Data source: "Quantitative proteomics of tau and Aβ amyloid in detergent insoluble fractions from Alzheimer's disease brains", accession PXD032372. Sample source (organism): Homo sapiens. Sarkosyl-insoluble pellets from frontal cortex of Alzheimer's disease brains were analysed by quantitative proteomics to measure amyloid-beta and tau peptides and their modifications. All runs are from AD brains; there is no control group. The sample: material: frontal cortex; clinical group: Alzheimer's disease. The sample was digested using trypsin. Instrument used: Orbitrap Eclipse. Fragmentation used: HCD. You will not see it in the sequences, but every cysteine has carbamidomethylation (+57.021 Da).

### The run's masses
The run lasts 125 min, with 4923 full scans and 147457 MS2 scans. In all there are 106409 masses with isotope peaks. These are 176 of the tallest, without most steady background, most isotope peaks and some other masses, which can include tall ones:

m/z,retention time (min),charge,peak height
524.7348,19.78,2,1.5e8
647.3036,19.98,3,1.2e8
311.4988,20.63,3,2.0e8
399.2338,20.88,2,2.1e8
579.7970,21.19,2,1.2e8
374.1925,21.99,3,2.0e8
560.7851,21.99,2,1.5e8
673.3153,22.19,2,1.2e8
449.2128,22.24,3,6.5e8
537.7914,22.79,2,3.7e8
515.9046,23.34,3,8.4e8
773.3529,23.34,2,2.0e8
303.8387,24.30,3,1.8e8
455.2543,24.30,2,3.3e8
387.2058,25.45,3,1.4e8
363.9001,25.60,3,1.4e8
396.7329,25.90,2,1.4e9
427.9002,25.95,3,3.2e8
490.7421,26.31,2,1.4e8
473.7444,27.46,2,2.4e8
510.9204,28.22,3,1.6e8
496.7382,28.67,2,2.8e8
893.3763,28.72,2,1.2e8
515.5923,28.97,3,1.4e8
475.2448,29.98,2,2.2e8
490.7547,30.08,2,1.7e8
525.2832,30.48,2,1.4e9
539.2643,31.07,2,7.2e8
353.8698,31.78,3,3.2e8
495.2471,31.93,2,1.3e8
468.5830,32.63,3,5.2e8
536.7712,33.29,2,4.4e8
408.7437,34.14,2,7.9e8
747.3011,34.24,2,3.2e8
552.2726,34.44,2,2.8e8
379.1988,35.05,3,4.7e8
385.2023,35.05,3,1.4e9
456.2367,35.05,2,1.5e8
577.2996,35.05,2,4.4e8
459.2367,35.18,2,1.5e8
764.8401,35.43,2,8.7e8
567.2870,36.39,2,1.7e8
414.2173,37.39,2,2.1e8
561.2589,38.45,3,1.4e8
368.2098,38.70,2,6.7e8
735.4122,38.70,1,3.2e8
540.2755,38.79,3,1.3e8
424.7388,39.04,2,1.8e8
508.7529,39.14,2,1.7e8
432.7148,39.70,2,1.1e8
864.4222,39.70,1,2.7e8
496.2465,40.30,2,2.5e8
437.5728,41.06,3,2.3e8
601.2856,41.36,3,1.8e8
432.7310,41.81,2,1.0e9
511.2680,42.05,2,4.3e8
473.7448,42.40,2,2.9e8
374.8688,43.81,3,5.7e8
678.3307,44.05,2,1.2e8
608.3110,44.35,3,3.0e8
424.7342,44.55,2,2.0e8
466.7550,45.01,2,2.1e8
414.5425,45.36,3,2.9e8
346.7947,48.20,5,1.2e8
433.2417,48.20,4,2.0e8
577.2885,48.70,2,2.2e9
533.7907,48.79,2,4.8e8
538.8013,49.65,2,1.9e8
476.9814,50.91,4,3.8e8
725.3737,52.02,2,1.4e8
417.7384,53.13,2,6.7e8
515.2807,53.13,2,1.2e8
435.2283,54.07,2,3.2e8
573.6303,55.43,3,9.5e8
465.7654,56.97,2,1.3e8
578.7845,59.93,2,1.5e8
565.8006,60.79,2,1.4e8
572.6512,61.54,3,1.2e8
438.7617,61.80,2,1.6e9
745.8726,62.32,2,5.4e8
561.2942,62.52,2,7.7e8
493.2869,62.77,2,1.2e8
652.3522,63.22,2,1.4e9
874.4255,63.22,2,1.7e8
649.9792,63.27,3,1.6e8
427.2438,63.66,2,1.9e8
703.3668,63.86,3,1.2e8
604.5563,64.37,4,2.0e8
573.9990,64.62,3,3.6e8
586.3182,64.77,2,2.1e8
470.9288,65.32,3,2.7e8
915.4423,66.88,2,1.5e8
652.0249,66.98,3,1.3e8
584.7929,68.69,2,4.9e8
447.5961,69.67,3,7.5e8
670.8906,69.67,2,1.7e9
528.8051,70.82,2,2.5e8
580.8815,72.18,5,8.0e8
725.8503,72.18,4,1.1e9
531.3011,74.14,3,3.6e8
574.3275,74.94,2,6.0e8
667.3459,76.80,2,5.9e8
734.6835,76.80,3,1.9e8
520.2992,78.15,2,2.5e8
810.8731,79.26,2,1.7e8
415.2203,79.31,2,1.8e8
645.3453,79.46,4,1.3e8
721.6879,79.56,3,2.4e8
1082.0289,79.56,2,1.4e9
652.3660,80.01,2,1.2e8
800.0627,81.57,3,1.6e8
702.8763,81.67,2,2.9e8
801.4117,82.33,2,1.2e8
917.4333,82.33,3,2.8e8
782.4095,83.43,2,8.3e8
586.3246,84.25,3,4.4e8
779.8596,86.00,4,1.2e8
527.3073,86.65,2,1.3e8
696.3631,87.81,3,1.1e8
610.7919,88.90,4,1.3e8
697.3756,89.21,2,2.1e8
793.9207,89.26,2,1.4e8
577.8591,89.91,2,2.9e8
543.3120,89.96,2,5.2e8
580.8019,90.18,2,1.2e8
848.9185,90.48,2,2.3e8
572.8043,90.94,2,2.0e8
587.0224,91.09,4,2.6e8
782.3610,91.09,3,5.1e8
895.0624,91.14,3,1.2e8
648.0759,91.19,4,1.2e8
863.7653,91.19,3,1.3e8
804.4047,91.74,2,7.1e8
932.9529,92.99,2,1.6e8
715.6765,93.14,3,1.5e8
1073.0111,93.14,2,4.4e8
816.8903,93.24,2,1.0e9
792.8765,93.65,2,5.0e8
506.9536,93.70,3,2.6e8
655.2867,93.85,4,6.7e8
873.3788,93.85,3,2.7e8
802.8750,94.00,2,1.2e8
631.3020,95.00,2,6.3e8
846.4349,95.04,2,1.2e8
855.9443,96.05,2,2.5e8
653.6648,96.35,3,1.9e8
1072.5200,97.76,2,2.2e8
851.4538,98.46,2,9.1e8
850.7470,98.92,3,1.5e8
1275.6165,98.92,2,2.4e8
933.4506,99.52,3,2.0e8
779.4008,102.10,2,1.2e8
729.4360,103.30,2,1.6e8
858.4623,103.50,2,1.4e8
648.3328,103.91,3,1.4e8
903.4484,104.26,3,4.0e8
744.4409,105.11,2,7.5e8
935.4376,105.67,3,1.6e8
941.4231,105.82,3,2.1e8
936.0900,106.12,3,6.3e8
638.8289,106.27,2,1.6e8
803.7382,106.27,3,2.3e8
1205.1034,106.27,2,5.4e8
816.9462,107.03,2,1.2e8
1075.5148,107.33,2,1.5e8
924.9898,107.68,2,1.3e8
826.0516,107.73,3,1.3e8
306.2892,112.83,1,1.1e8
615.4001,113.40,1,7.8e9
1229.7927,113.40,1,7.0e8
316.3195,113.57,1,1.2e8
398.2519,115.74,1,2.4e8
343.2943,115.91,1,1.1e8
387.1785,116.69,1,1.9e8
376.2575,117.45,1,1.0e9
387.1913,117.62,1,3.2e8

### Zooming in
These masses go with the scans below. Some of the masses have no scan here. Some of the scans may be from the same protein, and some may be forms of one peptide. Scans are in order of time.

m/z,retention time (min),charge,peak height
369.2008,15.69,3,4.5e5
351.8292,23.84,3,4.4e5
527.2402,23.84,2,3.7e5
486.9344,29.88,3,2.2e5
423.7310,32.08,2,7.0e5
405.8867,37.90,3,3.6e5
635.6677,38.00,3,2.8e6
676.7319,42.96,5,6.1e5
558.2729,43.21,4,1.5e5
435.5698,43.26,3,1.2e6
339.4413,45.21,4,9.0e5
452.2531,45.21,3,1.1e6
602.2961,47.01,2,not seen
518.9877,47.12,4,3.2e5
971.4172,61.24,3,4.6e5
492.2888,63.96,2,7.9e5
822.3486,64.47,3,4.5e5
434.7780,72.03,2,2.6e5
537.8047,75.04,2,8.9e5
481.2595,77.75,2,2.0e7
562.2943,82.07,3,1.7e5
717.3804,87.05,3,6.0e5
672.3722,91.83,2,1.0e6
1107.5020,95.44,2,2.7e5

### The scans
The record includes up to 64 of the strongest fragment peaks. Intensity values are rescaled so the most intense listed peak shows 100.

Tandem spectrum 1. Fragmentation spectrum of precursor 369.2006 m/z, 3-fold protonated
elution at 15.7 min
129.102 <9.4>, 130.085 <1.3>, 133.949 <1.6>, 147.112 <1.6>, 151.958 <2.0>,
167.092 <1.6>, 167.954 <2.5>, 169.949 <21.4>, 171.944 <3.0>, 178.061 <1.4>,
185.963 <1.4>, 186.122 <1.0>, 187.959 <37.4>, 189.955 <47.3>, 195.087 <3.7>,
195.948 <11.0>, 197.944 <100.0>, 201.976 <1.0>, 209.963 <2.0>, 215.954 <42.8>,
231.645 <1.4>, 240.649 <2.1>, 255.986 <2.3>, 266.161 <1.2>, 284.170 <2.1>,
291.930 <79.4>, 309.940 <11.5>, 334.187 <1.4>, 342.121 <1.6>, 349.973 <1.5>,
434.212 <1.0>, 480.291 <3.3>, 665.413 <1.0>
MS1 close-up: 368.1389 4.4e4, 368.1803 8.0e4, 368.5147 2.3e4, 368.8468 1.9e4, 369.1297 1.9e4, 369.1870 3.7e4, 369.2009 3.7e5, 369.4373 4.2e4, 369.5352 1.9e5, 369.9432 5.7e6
Labelled peaks: 147.112 is y1 +K, 284.170 is y2 +H, 480.291 is y4 +PV, 240.649 is y4²⁺, 665.413 is y6 +GK, 195.087 is b2 +GH, 342.121 is b3 +M(+15.99), 129.102 is y1-H2O, 130.085 is y1-NH3, 266.161 is y2-H2O, 434.212 is b5-CH4SO, 167.092 is a2
ID: GHM(+15.99)VGKPVHK (prob. 90%)

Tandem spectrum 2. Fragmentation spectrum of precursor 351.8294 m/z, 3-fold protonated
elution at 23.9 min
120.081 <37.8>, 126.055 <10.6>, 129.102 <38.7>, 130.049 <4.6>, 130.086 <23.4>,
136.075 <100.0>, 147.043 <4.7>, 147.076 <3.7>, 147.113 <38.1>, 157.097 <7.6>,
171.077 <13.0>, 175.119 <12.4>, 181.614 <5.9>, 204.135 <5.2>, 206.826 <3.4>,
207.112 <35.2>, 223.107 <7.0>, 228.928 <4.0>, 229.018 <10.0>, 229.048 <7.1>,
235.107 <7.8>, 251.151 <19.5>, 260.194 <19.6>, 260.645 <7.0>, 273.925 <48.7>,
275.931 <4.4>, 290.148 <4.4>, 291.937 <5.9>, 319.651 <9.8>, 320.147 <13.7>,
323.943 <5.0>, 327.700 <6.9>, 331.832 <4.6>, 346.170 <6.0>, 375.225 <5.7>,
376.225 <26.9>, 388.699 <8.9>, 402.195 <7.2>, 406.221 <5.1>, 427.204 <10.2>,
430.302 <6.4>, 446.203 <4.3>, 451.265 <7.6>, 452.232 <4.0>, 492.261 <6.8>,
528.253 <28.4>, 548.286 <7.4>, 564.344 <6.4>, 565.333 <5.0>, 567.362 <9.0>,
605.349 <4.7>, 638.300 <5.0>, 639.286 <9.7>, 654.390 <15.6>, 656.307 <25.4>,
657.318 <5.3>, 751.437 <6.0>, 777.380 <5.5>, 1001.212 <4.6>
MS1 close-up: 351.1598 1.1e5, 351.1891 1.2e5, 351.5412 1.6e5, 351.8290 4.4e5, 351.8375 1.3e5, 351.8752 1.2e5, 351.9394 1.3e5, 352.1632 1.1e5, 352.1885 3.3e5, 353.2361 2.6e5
Labelled peaks: 175.119 is y1 +R, 290.148 is y2 +D, 427.204 is y3 +H, 528.253 is y4 +T, 656.307 is y5 +Q, 402.195 is y6²⁺ +F, 638.300 is y5-H2O, 639.286 is y5-NH3, 319.651 is y5-H2O²⁺, 320.147 is y5-NH3²⁺, 223.107 is a2, 120.081 is imm(F), 136.075 is imm(Y)
ID: YSFQTHDR (prob. 99%)

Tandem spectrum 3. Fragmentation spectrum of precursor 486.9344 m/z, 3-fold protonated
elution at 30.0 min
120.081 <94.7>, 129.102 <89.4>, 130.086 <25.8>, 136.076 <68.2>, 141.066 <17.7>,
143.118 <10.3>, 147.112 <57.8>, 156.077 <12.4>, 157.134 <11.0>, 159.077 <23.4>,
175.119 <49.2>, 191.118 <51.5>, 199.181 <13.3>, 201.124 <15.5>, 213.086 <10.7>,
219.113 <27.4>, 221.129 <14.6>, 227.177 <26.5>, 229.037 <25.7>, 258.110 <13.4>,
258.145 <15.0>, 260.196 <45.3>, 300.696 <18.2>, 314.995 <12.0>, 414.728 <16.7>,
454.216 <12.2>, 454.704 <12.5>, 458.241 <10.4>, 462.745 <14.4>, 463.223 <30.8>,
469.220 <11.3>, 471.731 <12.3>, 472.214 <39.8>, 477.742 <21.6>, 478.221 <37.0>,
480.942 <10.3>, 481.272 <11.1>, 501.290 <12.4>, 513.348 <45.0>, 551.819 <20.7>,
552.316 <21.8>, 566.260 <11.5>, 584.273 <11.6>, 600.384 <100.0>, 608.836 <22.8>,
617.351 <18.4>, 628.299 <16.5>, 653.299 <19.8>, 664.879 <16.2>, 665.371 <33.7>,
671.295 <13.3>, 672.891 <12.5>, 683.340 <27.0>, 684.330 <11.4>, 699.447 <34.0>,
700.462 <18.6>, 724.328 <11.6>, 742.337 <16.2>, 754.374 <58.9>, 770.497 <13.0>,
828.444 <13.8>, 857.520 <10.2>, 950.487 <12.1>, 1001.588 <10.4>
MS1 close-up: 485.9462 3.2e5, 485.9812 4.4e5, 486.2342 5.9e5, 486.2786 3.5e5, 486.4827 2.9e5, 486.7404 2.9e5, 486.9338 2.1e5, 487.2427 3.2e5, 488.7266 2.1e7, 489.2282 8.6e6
Labelled peaks: 147.112 is y1 +K, 513.348 is y4 +PIR, 600.384 is y5 +S, 300.696 is y5²⁺, 699.447 is y6 +V, 770.497 is y7 +A, 857.520 is y8 +S, 1001.588 is y10 +GS, 501.290 is y10²⁺, 551.819 is y11²⁺ +T, 258.110 is b2 +QE, 129.102 is y1-H2O, 130.086 is y1-NH3, 584.273 is b6-H2O, 671.295 is b7-H2O, 742.337 is b8-H2O, 258.145 is VTG internal, 552.316 is y11²⁺ iso1
ID: QEVTGSSAVSPIRK (prob. 99%)

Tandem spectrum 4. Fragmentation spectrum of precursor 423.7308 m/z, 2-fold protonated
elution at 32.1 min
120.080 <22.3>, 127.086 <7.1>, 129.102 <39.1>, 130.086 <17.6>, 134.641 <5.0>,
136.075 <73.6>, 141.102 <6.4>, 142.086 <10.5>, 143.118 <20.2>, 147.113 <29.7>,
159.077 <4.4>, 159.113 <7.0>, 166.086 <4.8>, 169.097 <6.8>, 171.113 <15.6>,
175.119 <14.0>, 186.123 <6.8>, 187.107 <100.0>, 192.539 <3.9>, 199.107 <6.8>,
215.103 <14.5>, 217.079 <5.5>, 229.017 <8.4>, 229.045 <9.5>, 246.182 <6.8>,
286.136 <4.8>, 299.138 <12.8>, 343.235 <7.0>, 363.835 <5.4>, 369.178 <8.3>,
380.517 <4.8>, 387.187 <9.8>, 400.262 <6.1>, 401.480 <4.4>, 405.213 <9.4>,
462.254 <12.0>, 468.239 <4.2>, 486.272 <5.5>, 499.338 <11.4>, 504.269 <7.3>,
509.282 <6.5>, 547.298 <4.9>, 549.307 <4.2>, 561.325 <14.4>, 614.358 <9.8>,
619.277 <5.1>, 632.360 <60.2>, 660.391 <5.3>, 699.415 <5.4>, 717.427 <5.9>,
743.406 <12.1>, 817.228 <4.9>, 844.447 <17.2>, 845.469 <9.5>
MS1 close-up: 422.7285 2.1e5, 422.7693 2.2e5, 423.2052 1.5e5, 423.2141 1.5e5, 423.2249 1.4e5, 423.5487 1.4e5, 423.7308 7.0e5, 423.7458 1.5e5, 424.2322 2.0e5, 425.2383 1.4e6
Labelled peaks: 147.113 is y1 +K, 246.182 is y2 +V, 462.254 is y4 +DT, 561.325 is y5 +V, 632.360 is y6 +A, 215.103 is b2 +DV, 286.136 is b3 +A, 129.102 is y1-H2O, 130.086 is y1-NH3, 614.358 is y6-H2O, 187.107 is a2, 387.187 is AVDT internal
ID: DVAVDTVK (prob. 80%)

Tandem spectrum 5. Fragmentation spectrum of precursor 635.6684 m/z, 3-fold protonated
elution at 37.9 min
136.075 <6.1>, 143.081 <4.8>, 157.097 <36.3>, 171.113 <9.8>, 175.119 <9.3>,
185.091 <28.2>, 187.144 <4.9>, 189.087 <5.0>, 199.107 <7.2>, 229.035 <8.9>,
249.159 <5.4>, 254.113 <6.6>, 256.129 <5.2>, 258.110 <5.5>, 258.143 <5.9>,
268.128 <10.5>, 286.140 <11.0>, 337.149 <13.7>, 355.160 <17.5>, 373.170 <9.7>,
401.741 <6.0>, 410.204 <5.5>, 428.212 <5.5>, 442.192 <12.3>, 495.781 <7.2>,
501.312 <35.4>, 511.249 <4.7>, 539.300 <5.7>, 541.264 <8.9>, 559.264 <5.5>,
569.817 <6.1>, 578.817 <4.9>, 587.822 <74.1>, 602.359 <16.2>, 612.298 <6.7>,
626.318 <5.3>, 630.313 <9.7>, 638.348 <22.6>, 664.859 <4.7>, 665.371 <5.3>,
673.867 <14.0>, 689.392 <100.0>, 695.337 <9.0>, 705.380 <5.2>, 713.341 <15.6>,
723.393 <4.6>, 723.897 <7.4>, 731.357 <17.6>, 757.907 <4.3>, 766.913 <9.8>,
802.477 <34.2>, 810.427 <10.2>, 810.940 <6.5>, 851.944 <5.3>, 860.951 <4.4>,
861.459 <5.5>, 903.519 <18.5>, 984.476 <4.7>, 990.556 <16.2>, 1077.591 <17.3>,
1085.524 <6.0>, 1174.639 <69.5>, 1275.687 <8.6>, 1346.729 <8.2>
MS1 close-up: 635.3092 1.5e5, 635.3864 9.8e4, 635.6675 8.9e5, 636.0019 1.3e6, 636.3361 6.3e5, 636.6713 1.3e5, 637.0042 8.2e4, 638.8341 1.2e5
Labelled peaks: 175.119 is y1 +R, 501.312 is y4 +PTK, 602.359 is y5 +T, 689.392 is y6 +S, 802.477 is y7 +I, 401.741 is y7²⁺, 903.519 is y8 +T, 990.556 is y9 +S, 495.781 is y9²⁺, 1077.591 is y10 +S, 539.300 is y10²⁺, 1174.639 is y11 +P, 587.822 is y11²⁺, 1275.687 is y12 +T, 638.348 is y12²⁺, 1346.729 is y13 +A, 673.867 is y13²⁺, 723.393 is y14²⁺ +V, 766.913 is y15²⁺ +S, 810.427 is y16²⁺ +S, 860.951 is y17²⁺ +T, 185.091 is b2 +SP, 286.140 is b3 +T, 373.170 is b4 +S, 559.264 is b6 +SV, 630.313 is b7 +A, 731.357 is b8 +T, 578.817 is y11-H2O²⁺, 664.859 is y13-H2O²⁺, 757.907 is y15-H2O²⁺, 851.944 is y17-H2O²⁺, 268.128 is b3-H2O, 355.160 is b4-H2O, 442.192 is b5-H2O, 541.264 is b6-H2O, 612.298 is b7-H2O, 713.341 is b8-H2O, 157.097 is a2, 258.143 is a3, 171.113 is VA internal, 189.087 is TS internal, 199.107 is PT internal, 723.897 is y14²⁺ iso1, 861.459 is y17²⁺ iso1
ID: SPTSSVATPSSTISTPTKR (prob. 99%)

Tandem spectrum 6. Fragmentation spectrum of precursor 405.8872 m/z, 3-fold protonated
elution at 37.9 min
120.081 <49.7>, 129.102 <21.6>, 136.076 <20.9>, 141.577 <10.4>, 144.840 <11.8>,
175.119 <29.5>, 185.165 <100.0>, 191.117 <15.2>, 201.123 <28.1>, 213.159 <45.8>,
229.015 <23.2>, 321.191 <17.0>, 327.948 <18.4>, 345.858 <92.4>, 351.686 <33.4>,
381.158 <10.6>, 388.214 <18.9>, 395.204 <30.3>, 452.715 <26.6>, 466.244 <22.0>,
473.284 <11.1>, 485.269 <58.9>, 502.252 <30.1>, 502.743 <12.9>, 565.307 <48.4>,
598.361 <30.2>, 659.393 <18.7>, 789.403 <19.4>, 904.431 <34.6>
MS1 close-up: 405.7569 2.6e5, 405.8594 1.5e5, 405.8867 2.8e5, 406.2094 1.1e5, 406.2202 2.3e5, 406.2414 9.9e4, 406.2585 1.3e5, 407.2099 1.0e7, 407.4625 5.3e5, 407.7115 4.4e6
Labelled peaks: 175.119 is y1 +R, 466.244 is y3 +QY, 565.307 is y4 +V, 351.686 is y5²⁺ +H, 789.403 is y6 +S, 395.204 is y6²⁺, 904.431 is y7 +D, 452.715 is y7²⁺, 502.252 is y8²⁺ +V, 213.159 is b2 +LV, 185.165 is a2, 136.076 is imm(Y)
ID: LVVDSHVQYR (prob. 99%)

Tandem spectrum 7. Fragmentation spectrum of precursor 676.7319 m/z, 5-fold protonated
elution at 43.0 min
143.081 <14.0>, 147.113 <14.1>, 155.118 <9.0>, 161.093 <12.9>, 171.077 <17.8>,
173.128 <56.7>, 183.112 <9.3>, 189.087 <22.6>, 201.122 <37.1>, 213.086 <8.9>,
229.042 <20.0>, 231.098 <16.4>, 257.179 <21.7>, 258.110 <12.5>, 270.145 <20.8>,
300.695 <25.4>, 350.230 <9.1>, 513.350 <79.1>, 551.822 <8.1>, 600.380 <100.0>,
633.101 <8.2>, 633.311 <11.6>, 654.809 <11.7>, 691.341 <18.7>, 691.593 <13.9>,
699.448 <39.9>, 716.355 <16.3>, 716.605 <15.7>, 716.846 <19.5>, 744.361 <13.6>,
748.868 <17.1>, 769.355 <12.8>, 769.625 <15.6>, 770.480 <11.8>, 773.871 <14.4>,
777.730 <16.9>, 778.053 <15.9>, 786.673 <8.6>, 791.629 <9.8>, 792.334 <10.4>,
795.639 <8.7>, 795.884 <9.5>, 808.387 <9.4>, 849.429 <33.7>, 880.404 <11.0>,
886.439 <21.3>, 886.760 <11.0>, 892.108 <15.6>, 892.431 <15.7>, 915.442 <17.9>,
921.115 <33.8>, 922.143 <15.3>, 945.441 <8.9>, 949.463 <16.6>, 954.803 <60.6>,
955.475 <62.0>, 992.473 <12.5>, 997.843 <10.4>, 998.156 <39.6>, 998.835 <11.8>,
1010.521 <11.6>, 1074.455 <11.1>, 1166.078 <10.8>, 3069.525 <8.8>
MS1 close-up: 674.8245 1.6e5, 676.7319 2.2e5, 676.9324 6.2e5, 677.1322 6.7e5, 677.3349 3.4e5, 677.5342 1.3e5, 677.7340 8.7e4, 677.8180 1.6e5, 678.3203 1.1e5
Relative to scan 3, the neutral mass is about 1920.84 Da heavier. The peaks in common include that scan's y1, y4, y5, y5²⁺, y6, y7 and y11²⁺.
Labelled peaks: 147.113 is y1 +K, 513.350 is y4 +PIR, 257.179 is y4²⁺, 600.380 is y5 +S, 300.695 is y5²⁺, 699.448 is y6 +V, 350.230 is y6²⁺, 770.480 is y7 +A, 551.822 is y11²⁺, 1010.521 is y18²⁺, 1166.078 is y21²⁺ +SSH, 777.730 is y21³⁺, 849.429 is y23³⁺ +SQ, 892.108 is y24³⁺ +Q, 921.115 is y25³⁺ +S, 954.803 is y26³⁺ +T, 201.122 is b2 +LS, 183.112 is b2-H2O, 270.145 is b3-H2O, 173.128 is a2, 161.093 is ST-CO internal, 171.077 is ST-H2O internal, 189.087 is ST internal, 213.086 is TE-H2O internal, 231.098 is TE internal, 258.110 is QE internal
ID: LSSTETSQSQSSHEEFRQEVTGSSAVSPIRK (prob. 90%)

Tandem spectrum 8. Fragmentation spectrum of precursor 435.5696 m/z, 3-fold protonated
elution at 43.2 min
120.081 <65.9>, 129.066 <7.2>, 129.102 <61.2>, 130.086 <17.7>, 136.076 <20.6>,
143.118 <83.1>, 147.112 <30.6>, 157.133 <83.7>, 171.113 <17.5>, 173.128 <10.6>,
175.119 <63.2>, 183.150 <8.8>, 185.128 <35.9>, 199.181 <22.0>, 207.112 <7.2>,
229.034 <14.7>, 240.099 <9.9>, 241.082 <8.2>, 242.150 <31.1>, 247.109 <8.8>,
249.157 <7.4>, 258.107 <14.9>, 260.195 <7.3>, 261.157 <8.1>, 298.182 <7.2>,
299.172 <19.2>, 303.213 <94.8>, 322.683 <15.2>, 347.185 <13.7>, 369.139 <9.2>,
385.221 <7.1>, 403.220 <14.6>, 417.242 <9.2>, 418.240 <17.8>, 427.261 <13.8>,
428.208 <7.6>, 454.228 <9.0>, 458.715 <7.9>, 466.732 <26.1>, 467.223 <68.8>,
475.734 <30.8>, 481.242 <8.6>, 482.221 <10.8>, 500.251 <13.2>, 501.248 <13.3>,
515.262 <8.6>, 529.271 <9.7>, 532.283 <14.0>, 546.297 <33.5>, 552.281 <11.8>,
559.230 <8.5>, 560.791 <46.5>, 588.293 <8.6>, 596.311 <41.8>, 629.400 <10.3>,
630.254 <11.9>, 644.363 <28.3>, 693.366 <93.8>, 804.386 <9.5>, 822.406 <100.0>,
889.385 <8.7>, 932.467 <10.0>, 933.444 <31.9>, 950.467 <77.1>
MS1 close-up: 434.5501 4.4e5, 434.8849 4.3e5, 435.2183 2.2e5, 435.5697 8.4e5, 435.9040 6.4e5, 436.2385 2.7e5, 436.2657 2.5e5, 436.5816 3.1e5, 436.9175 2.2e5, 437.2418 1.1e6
Labelled peaks: 175.119 is y1 +R, 303.213 is y2 +K, 418.240 is y3 +D, 546.297 is y4 +Q, 693.366 is y5 +F, 347.185 is y5²⁺, 822.406 is y6 +E, 950.467 is y7 +Q, 475.734 is y7²⁺, 532.283 is y8²⁺ +I, 560.791 is y9²⁺ +G, 596.311 is y10²⁺ +A, 185.128 is b2 +LA, 242.150 is b3 +G, 529.271 is y4-NH3, 932.467 is y7-H2O, 933.444 is y7-NH3, 466.732 is y7-H2O²⁺, 467.223 is y7-NH3²⁺, 552.281 is y9-NH3²⁺, 157.133 is a2, 129.066 is AG internal, 143.118 is GI-CO internal, 171.113 is GI internal, 240.099 is QE-H2O internal, 258.107 is QE internal, 299.172 is GIQ internal, 120.081 is imm(F)
ID: LAGIQEFQDKR (prob. 99%)

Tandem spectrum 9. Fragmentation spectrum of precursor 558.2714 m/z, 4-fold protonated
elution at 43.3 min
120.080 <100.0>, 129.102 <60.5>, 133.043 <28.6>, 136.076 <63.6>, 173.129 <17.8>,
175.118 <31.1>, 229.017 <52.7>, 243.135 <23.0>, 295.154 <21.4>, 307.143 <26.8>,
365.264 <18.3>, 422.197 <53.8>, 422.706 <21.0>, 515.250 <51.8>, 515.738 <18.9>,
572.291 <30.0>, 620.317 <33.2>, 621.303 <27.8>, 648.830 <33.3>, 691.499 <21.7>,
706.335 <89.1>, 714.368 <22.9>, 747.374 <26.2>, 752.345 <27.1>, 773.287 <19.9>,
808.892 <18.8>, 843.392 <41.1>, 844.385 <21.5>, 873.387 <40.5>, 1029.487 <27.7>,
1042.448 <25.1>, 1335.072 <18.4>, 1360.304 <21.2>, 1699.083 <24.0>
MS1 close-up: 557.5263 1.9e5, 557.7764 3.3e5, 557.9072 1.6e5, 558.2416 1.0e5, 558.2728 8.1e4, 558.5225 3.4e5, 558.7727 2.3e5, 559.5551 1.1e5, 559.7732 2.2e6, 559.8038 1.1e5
Labelled peaks: 175.118 is y1 +R, 706.335 is y7, 843.392 is y8 +H, 422.197 is y8²⁺, 1029.487 is y10 +SV, 515.250 is y10²⁺, 620.317 is y12²⁺ +PI, 648.830 is y13²⁺ +G, 120.080 is imm(F), 133.043 is imm(C(cam))
ID: TKEQFGQDGPISVHCSAGVGR (prob. 90%)

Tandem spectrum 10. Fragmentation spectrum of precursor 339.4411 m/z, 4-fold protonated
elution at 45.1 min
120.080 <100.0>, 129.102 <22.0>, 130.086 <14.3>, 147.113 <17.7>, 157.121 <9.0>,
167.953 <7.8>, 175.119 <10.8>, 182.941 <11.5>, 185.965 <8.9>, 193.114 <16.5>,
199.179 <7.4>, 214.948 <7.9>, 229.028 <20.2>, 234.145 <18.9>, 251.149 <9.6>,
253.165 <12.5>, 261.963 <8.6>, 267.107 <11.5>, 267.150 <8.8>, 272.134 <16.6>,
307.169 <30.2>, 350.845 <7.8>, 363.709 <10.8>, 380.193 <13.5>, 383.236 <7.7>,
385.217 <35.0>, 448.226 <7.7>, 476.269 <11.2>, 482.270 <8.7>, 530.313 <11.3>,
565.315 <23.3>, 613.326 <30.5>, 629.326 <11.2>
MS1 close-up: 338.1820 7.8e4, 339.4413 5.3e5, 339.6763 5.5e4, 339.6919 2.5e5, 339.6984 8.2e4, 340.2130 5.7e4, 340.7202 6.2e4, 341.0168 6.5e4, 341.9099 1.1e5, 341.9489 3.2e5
Labelled peaks: 147.113 is y1 +K, 234.145 is y2 +S, 476.269 is y4 +EI, 613.326 is y5 +H, 307.169 is y5²⁺, 363.709 is y6²⁺ +I, 385.217 is b3 +IRD, 193.114 is b3²⁺, 482.270 is b4 +P, 129.102 is y1-H2O, 130.086 is y1-NH3, 253.165 is b2-NH3, 251.149 is IH internal, 267.107 is HE internal, 272.134 is RD internal, 380.193 is IHE internal, 120.080 is imm(F)
ID: IRDPFIHEISK (prob. 99%)

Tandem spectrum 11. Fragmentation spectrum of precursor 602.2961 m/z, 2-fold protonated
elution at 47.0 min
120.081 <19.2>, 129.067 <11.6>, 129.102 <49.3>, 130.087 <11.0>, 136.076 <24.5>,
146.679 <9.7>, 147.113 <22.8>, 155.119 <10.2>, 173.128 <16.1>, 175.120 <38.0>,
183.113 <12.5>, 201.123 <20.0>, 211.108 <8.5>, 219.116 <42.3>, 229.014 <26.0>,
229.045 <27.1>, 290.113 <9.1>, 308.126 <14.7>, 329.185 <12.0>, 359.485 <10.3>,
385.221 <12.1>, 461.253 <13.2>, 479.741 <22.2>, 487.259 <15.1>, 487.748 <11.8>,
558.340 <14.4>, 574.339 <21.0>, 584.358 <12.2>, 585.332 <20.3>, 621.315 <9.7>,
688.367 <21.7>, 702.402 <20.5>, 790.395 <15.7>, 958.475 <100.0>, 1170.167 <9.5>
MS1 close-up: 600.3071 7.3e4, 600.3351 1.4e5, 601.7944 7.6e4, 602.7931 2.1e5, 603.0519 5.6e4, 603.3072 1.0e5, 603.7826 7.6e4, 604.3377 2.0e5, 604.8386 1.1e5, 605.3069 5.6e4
Labelled peaks: -
ID: not identified

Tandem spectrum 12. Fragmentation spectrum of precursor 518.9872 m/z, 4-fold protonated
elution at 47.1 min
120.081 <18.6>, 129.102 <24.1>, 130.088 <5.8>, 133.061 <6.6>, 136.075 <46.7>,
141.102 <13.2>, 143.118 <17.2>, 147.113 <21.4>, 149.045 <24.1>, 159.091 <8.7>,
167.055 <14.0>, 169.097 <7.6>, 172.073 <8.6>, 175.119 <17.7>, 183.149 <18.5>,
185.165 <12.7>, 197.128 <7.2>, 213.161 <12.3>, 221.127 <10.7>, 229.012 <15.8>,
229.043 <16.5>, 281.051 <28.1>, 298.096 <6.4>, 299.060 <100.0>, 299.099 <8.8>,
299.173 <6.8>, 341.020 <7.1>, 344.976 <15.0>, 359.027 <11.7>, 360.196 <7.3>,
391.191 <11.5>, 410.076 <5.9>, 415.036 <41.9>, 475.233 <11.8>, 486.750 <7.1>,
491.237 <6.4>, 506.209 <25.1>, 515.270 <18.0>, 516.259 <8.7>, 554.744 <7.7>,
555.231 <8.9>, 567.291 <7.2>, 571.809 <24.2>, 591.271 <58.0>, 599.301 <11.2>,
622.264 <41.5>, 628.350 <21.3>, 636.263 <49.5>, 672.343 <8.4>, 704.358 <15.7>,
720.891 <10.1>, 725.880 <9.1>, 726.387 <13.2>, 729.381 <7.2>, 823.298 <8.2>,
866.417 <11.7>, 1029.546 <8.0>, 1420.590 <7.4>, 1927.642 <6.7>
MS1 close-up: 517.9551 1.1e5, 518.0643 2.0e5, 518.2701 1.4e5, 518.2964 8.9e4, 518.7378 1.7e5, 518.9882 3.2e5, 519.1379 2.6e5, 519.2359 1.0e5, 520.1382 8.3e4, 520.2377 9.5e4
Labelled peaks: 175.119 is y1 +R, 391.191 is y3 +SE, 591.271 is y5 +AE, 704.358 is y6 +L, 298.096 is b2 +CH, 506.209 is b8²⁺, 554.744 is b9²⁺ +P, 636.263 is b10²⁺ +Y, 136.075 is imm(Y)
ID: CHLQDHYGPYPLAESER with an M+1 precursor (prob. 99%)

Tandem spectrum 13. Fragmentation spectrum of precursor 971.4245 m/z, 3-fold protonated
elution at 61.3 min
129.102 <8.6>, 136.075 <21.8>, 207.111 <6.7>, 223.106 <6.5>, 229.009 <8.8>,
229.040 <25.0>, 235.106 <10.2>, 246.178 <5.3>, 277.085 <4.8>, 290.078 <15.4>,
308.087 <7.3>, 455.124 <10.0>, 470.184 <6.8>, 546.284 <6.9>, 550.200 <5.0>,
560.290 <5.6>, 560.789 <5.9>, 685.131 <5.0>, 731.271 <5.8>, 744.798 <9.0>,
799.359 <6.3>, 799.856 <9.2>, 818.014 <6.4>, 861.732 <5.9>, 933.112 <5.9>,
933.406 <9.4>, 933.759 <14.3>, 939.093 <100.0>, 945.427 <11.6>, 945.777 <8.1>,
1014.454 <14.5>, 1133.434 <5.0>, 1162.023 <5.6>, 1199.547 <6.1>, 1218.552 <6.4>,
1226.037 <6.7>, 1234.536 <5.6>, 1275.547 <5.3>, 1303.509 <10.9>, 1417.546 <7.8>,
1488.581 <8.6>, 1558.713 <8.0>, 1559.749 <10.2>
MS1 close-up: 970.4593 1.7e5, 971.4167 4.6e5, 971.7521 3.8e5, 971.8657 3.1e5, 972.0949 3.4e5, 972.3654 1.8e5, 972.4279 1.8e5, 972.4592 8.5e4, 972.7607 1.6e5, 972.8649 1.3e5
Labelled peaks: -
ID: no confident match

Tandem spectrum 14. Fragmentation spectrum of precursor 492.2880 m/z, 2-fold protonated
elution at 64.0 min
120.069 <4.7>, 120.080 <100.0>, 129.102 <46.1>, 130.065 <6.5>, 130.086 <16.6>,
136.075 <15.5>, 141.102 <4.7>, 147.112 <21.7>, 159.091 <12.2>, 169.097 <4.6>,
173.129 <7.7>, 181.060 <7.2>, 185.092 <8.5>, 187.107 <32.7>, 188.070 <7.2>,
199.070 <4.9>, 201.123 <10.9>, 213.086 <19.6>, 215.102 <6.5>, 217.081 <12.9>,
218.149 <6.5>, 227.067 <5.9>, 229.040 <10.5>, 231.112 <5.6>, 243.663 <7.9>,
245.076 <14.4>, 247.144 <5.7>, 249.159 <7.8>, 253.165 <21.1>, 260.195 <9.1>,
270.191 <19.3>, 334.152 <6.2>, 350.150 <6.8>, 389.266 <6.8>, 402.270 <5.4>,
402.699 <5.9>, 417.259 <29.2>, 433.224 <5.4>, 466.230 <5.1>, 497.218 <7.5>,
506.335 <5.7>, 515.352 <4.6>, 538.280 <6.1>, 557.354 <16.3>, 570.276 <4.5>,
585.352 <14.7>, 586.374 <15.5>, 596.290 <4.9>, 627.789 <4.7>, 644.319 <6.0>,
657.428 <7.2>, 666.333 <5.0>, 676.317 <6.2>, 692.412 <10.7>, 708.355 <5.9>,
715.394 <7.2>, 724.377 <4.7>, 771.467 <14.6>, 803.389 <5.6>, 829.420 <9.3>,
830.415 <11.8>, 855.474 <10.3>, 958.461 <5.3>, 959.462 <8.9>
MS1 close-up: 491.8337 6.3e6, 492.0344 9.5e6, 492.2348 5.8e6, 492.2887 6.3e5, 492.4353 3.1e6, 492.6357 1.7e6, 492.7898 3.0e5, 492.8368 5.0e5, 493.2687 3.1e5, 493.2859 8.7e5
Labelled peaks: 147.112 is y1 +K, 260.195 is y2 +L, 506.335 is y4 +FV, 692.412 is y5 +W, 855.474 is y6 +Y, 724.377 is b5, 129.102 is y1-H2O, 130.086 is y1-NH3, 433.224 is WFV internal, 497.218 is YWF internal, 596.290 is YWFV internal, 120.080 is imm(F), 136.075 is imm(Y), 159.091 is imm(W)
ID: KYWFVLK (prob. 98%)
Likely also present: LRFPAEDEFPDLSAHNNHM(+15.99)AK (5+), giving 218.149 is y2, 270.191 is b2, 417.259 is b3, 585.352 is b5, 829.420 is b7, 958.461 is b8

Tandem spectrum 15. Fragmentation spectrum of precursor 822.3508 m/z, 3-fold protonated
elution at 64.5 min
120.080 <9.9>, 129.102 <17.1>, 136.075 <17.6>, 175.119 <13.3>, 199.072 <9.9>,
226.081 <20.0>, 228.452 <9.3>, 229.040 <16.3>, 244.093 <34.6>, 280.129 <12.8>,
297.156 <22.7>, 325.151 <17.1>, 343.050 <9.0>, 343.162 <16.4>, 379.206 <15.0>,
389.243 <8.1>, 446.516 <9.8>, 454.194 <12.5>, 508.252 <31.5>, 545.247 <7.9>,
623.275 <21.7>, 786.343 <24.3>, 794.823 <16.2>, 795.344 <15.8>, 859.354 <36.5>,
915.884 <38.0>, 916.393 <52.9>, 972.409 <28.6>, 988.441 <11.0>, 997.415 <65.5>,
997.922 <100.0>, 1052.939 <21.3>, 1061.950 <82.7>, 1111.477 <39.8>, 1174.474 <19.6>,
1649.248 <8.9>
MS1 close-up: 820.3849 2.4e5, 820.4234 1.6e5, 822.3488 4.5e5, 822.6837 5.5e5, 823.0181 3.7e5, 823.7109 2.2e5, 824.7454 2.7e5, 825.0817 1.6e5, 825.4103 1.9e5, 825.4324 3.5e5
Labelled peaks: 175.119 is y1 +R, 379.206 is y3 +FG, 508.252 is y4 +E, 623.275 is y5 +D, 786.343 is y6 +Y, 972.409 is y8 +GE, 1174.474 is y10 +SD, 794.823 is y13²⁺ +REE, 859.354 is y14²⁺ +E, 915.884 is y15²⁺ +I, 997.415 is y16²⁺ +Y, 1061.950 is y17²⁺ +E, 1111.477 is y18²⁺ +V, 244.093 is b2 +EN, 343.162 is b3 +V, 1052.939 is y17-H2O²⁺, 226.081 is b2-H2O, 325.151 is b3-H2O, 454.194 is b4-H2O, 120.080 is imm(F), 136.075 is imm(Y), 916.393 is y15²⁺ iso1, 997.922 is y16²⁺ iso1
ID: ENVEYIEREESDGEYDEFGR (prob. 99%)

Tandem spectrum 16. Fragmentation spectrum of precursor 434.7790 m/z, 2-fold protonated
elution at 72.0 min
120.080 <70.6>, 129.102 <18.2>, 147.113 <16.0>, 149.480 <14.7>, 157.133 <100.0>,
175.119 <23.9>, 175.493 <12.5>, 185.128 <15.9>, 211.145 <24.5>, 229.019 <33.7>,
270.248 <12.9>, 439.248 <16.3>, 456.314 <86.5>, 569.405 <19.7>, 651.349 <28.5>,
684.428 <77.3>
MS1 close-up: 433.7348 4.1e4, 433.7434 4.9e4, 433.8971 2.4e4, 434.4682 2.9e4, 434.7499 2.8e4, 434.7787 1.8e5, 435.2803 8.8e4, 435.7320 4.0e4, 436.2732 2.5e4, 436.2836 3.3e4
Labelled peaks: 147.113 is y1 +K, 456.314 is y4 +PLV, 569.405 is y5 +I, 684.428 is y6 +D, 185.128 is b2 +AL, 129.102 is y1-H2O, 157.133 is a2, 211.145 is IP internal
ID: ALDIPLVK (prob. 90%)

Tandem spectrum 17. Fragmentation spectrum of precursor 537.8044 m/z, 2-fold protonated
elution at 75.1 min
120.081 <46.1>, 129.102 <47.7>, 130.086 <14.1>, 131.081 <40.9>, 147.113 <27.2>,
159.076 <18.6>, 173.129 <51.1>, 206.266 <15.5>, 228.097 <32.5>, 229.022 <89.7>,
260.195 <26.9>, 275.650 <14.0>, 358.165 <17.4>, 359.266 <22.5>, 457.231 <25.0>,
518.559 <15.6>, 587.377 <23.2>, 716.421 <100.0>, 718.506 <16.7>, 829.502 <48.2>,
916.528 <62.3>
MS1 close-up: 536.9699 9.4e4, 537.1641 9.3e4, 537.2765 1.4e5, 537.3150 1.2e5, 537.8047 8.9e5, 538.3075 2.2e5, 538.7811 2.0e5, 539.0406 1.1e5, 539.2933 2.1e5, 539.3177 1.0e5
Labelled peaks: 147.113 is y1 +K, 260.195 is y2 +L, 359.266 is y3 +V, 587.377 is y5 +DL, 716.421 is y6 +E, 829.502 is y7 +L, 916.528 is y8 +S, 159.076 is b2 +AS, 129.102 is y1-H2O, 130.086 is y1-NH3, 228.097 is b3-H2O, 131.081 is a2, 457.231 is EDLV internal
ID: ASSLEDLVLK (prob. 99%)

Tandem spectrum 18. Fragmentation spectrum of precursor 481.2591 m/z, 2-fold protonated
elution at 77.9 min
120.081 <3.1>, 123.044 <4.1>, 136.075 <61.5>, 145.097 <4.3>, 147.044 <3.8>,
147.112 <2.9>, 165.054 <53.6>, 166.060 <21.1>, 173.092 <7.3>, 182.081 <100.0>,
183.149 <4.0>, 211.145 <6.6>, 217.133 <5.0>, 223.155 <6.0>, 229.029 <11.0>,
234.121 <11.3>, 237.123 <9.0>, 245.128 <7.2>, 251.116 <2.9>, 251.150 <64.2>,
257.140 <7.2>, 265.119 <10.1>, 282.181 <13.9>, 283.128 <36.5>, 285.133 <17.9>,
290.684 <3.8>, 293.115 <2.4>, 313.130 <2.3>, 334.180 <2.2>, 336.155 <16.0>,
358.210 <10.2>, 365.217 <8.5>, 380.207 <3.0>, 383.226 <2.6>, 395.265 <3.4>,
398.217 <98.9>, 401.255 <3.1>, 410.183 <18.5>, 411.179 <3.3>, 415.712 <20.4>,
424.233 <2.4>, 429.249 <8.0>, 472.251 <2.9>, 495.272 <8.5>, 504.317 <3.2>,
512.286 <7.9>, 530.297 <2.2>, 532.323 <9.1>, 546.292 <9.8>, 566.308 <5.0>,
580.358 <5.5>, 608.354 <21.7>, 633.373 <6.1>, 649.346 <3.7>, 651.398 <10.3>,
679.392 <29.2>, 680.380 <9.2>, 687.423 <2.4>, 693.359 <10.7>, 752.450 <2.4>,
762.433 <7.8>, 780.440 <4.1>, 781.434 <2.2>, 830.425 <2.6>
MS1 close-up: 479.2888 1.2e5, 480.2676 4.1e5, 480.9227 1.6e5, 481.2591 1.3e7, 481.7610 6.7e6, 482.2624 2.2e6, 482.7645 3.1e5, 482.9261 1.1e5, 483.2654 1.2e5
Labelled peaks: -
ID: not identified

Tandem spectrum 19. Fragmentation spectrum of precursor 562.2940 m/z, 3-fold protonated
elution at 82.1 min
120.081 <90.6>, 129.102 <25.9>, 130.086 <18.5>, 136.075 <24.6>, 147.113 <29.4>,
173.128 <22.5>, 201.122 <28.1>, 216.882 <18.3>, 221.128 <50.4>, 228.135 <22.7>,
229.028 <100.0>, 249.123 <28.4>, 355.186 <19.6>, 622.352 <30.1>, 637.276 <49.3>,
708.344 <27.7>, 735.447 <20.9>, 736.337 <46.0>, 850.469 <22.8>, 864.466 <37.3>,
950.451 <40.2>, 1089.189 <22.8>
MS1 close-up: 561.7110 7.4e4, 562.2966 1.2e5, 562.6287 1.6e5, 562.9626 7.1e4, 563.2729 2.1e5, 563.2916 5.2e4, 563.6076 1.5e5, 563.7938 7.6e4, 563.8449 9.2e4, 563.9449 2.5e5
Labelled peaks: 147.113 is y1 +K, 622.352 is y5, 735.447 is y6 +I, 850.469 is y7 +D, 637.276 is b5, 736.337 is b6 +V, 950.451 is b8 +VD, 129.102 is y1-H2O, 130.086 is y1-NH3, 708.344 is a6, 173.128 is TV-CO internal, 201.122 is TV internal, 120.081 is imm(F), 136.075 is imm(Y)
ID: MRYEGVVDIFQTVK (prob. 90%)

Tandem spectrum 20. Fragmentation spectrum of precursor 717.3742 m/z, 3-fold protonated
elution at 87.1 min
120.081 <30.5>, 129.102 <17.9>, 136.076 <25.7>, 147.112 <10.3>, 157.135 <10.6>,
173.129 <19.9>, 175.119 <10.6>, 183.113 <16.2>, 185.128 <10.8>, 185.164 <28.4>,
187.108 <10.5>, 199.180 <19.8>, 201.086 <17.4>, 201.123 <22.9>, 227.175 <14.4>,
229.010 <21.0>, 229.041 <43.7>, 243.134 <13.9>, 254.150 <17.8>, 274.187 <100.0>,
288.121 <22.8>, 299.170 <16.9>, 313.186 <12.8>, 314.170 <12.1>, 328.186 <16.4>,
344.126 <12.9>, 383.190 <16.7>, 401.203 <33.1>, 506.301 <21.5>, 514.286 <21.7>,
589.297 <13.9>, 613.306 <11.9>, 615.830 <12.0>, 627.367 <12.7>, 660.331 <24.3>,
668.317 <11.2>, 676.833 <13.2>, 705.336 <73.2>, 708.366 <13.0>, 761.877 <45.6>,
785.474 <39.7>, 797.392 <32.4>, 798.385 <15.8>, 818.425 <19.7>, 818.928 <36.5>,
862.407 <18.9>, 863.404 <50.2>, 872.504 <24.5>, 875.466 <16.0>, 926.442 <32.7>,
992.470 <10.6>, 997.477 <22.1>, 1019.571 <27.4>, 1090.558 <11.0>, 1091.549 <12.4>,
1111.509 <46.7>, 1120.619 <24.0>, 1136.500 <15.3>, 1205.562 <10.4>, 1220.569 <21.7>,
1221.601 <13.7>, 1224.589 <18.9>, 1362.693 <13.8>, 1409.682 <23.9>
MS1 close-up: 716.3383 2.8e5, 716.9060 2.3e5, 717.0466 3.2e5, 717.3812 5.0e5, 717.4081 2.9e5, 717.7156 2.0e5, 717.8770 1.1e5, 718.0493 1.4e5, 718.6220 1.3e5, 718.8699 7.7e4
Labelled peaks: 175.119 is y1 +R, 274.187 is y2 +V, 589.297 is y5 +EAD, 660.331 is y6 +A, 797.392 is y7 +H, 926.442 is y8 +E, 997.477 is y9 +A, 1111.509 is y10 +N, 1224.589 is y11 +L, 676.833 is y12²⁺ +Q, 1409.682 is y13 +G, 705.336 is y13²⁺, 761.877 is y14²⁺ +L, 818.425 is y15²⁺ +L, 201.123 is b2 +LS, 401.203 is b4 +AE, 514.286 is b5 +L, 627.367 is b6 +L, 668.317 is y12-NH3²⁺, 183.113 is b2-H2O, 254.150 is b3-H2O, 383.190 is b4-H2O, 173.129 is a2, 199.180 is LL-CO internal, 201.086 is AE internal, 227.175 is LL internal, 243.134 is EL internal, 288.121 is SAE internal, 299.170 is LGQ internal, 314.170 is AEL internal, 818.928 is y15²⁺ iso1
ID: LSAELLLGQLNAEHAEADVR with an M+1 precursor (prob. 85%)

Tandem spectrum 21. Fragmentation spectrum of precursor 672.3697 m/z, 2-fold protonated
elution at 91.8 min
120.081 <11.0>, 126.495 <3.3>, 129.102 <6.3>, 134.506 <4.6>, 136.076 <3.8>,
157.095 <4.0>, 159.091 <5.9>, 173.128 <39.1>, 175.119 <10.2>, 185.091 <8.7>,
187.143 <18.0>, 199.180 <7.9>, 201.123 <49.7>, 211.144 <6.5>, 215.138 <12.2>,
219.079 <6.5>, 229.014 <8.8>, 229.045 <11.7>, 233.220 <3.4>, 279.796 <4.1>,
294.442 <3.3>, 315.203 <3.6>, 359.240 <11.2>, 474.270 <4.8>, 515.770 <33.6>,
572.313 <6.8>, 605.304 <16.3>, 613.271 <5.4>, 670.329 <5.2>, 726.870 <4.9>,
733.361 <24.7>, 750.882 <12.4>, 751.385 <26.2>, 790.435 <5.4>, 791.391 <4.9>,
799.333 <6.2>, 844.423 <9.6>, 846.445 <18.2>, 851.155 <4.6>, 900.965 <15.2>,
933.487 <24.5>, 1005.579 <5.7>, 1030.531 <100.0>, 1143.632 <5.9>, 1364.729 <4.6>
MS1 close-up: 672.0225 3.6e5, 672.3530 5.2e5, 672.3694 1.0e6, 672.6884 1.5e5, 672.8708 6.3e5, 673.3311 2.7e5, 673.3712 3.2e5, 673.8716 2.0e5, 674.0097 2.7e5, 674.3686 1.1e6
Labelled peaks: 175.119 is y1 +R, 359.240 is y3 +AL, 474.270 is y4 +D, 605.304 is y5 +M, 733.361 is y6 +Q, 846.445 is y7 +L, 933.487 is y8 +S, 1030.531 is y9 +P, 515.770 is y9²⁺, 1143.632 is y10 +L, 572.313 is y10²⁺, 201.123 is b2 +SL, 173.128 is a2, 157.095 is PS-CO internal, 185.091 is PS internal, 211.144 is LP internal
ID: SLLPSLQMDALR (prob. 99%)

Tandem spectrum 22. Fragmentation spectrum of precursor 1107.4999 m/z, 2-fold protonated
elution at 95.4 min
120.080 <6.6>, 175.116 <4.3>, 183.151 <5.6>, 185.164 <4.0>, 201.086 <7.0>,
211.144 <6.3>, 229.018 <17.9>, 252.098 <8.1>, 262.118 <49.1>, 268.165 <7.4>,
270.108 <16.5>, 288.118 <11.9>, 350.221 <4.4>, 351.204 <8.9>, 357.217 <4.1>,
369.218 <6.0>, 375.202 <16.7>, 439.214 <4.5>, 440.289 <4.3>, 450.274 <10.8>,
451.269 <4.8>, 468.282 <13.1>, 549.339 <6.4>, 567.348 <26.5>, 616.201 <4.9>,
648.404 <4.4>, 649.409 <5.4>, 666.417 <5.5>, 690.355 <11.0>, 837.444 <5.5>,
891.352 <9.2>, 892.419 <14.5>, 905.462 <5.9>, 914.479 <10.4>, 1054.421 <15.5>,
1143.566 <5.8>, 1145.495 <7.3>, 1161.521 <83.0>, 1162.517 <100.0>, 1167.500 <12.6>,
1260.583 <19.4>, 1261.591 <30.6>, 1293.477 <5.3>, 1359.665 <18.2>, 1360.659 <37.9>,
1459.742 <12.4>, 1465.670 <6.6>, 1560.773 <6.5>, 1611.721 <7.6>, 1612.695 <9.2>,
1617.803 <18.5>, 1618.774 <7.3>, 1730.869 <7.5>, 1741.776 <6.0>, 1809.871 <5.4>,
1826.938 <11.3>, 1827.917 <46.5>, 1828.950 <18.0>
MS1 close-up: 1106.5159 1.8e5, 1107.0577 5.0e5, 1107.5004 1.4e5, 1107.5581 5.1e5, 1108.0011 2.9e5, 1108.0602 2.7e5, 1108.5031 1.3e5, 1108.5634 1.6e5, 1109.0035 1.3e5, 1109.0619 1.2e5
Labelled peaks: 439.214 is y3 +YEK, 891.352 is y6 +CYE, 1054.421 is y7 +Y, 1167.500 is y8 +L, 262.118 is b2 +FN, 375.202 is b3 +I, 1465.670 is b12-H2O, 120.080 is imm(F)
ID: FNIVEEDTVLYCYEYEK (prob. 90%)
Likely also present: EASVPLGTVVVPGDSDLELCR (2+), giving 201.086 is b2, 288.118 is b3, 690.355 is y5, 892.419 is y7, 1161.521 is y10, 1260.583 is y11, 1826.938 is y17

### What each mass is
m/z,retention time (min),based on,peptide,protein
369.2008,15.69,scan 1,GHM(+15.99)VGKPVHK,CNKSR2
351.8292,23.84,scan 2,YSFQTHDR,AKT1
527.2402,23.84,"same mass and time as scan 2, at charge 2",YSFQTHDR,AKT1
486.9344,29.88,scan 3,QEVTGSSAVSPIRK,CNKSR2
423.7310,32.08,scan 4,DVAVDTVK (uncertain),"SYNJ1, if the peptide is right"
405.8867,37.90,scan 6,LVVDSHVQYR,PRPF8
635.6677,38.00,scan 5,SPTSSVATPSSTISTPTKR,CNKSR2
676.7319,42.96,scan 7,LSSTETSQSQSSHEEFRQEVTGSSAVSPIRK,CNKSR2
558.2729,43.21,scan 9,TKEQFGQDGPISVHCSAGVGR,PTPRS (or a close relative)
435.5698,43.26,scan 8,LAGIQEFQDKR,SYNJ1
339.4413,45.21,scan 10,IRDPFIHEISK,GPRASP2 (or a close relative)
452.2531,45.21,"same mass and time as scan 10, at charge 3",IRDPFIHEISK,GPRASP2 (or a close relative)
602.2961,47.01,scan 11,no label,-
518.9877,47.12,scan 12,CHLQDHYGPYPLAESER with an M+1 precursor,CNKSR2
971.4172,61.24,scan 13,no label,-
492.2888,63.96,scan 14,KYWFVLK,CNKSR2
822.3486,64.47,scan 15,ENVEYIEREESDGEYDEFGR,ZRANB2
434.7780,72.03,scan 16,ALDIPLVK,PRPF8
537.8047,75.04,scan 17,ASSLEDLVLK,SKIC2
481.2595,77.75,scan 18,no label,-
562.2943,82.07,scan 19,MRYEGVVDIFQTVK,PTPRS (or a close relative)
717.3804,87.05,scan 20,LSAELLLGQLNAEHAEADVR with an M+1 precursor,TAB1
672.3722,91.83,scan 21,SLLPSLQMDALR,CNKSR2
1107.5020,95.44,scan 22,FNIVEEDTVLYCYEYEK,CNKSR2

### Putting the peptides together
- Scans 1, 3, 5, 7, 12, 14, 21 and 22: 8 peptides of Connector enhancer of kinase suppressor of ras 2 (CNKSR2, Q8WXI2). These scans cover residues 325-343, 377-386, 403-419, 510-521, 593-599, 730-760 and 815-831 of its 1034 residues.
- Scans 6 and 16: 2 peptides of Pre-mRNA-processing-splicing factor 8 (PRPF8, Q6P2Q9). These scans cover residues 421-428 and 556-565 of its 2335 residues.
- Scans 9 and 19: 2 peptides of Receptor-type tyrosine-protein phosphatase S (PTPRS, Q13332). These scans cover residues 1866-1886 and 1900-1913 of its 1948 residues. Each could also come from a close relative.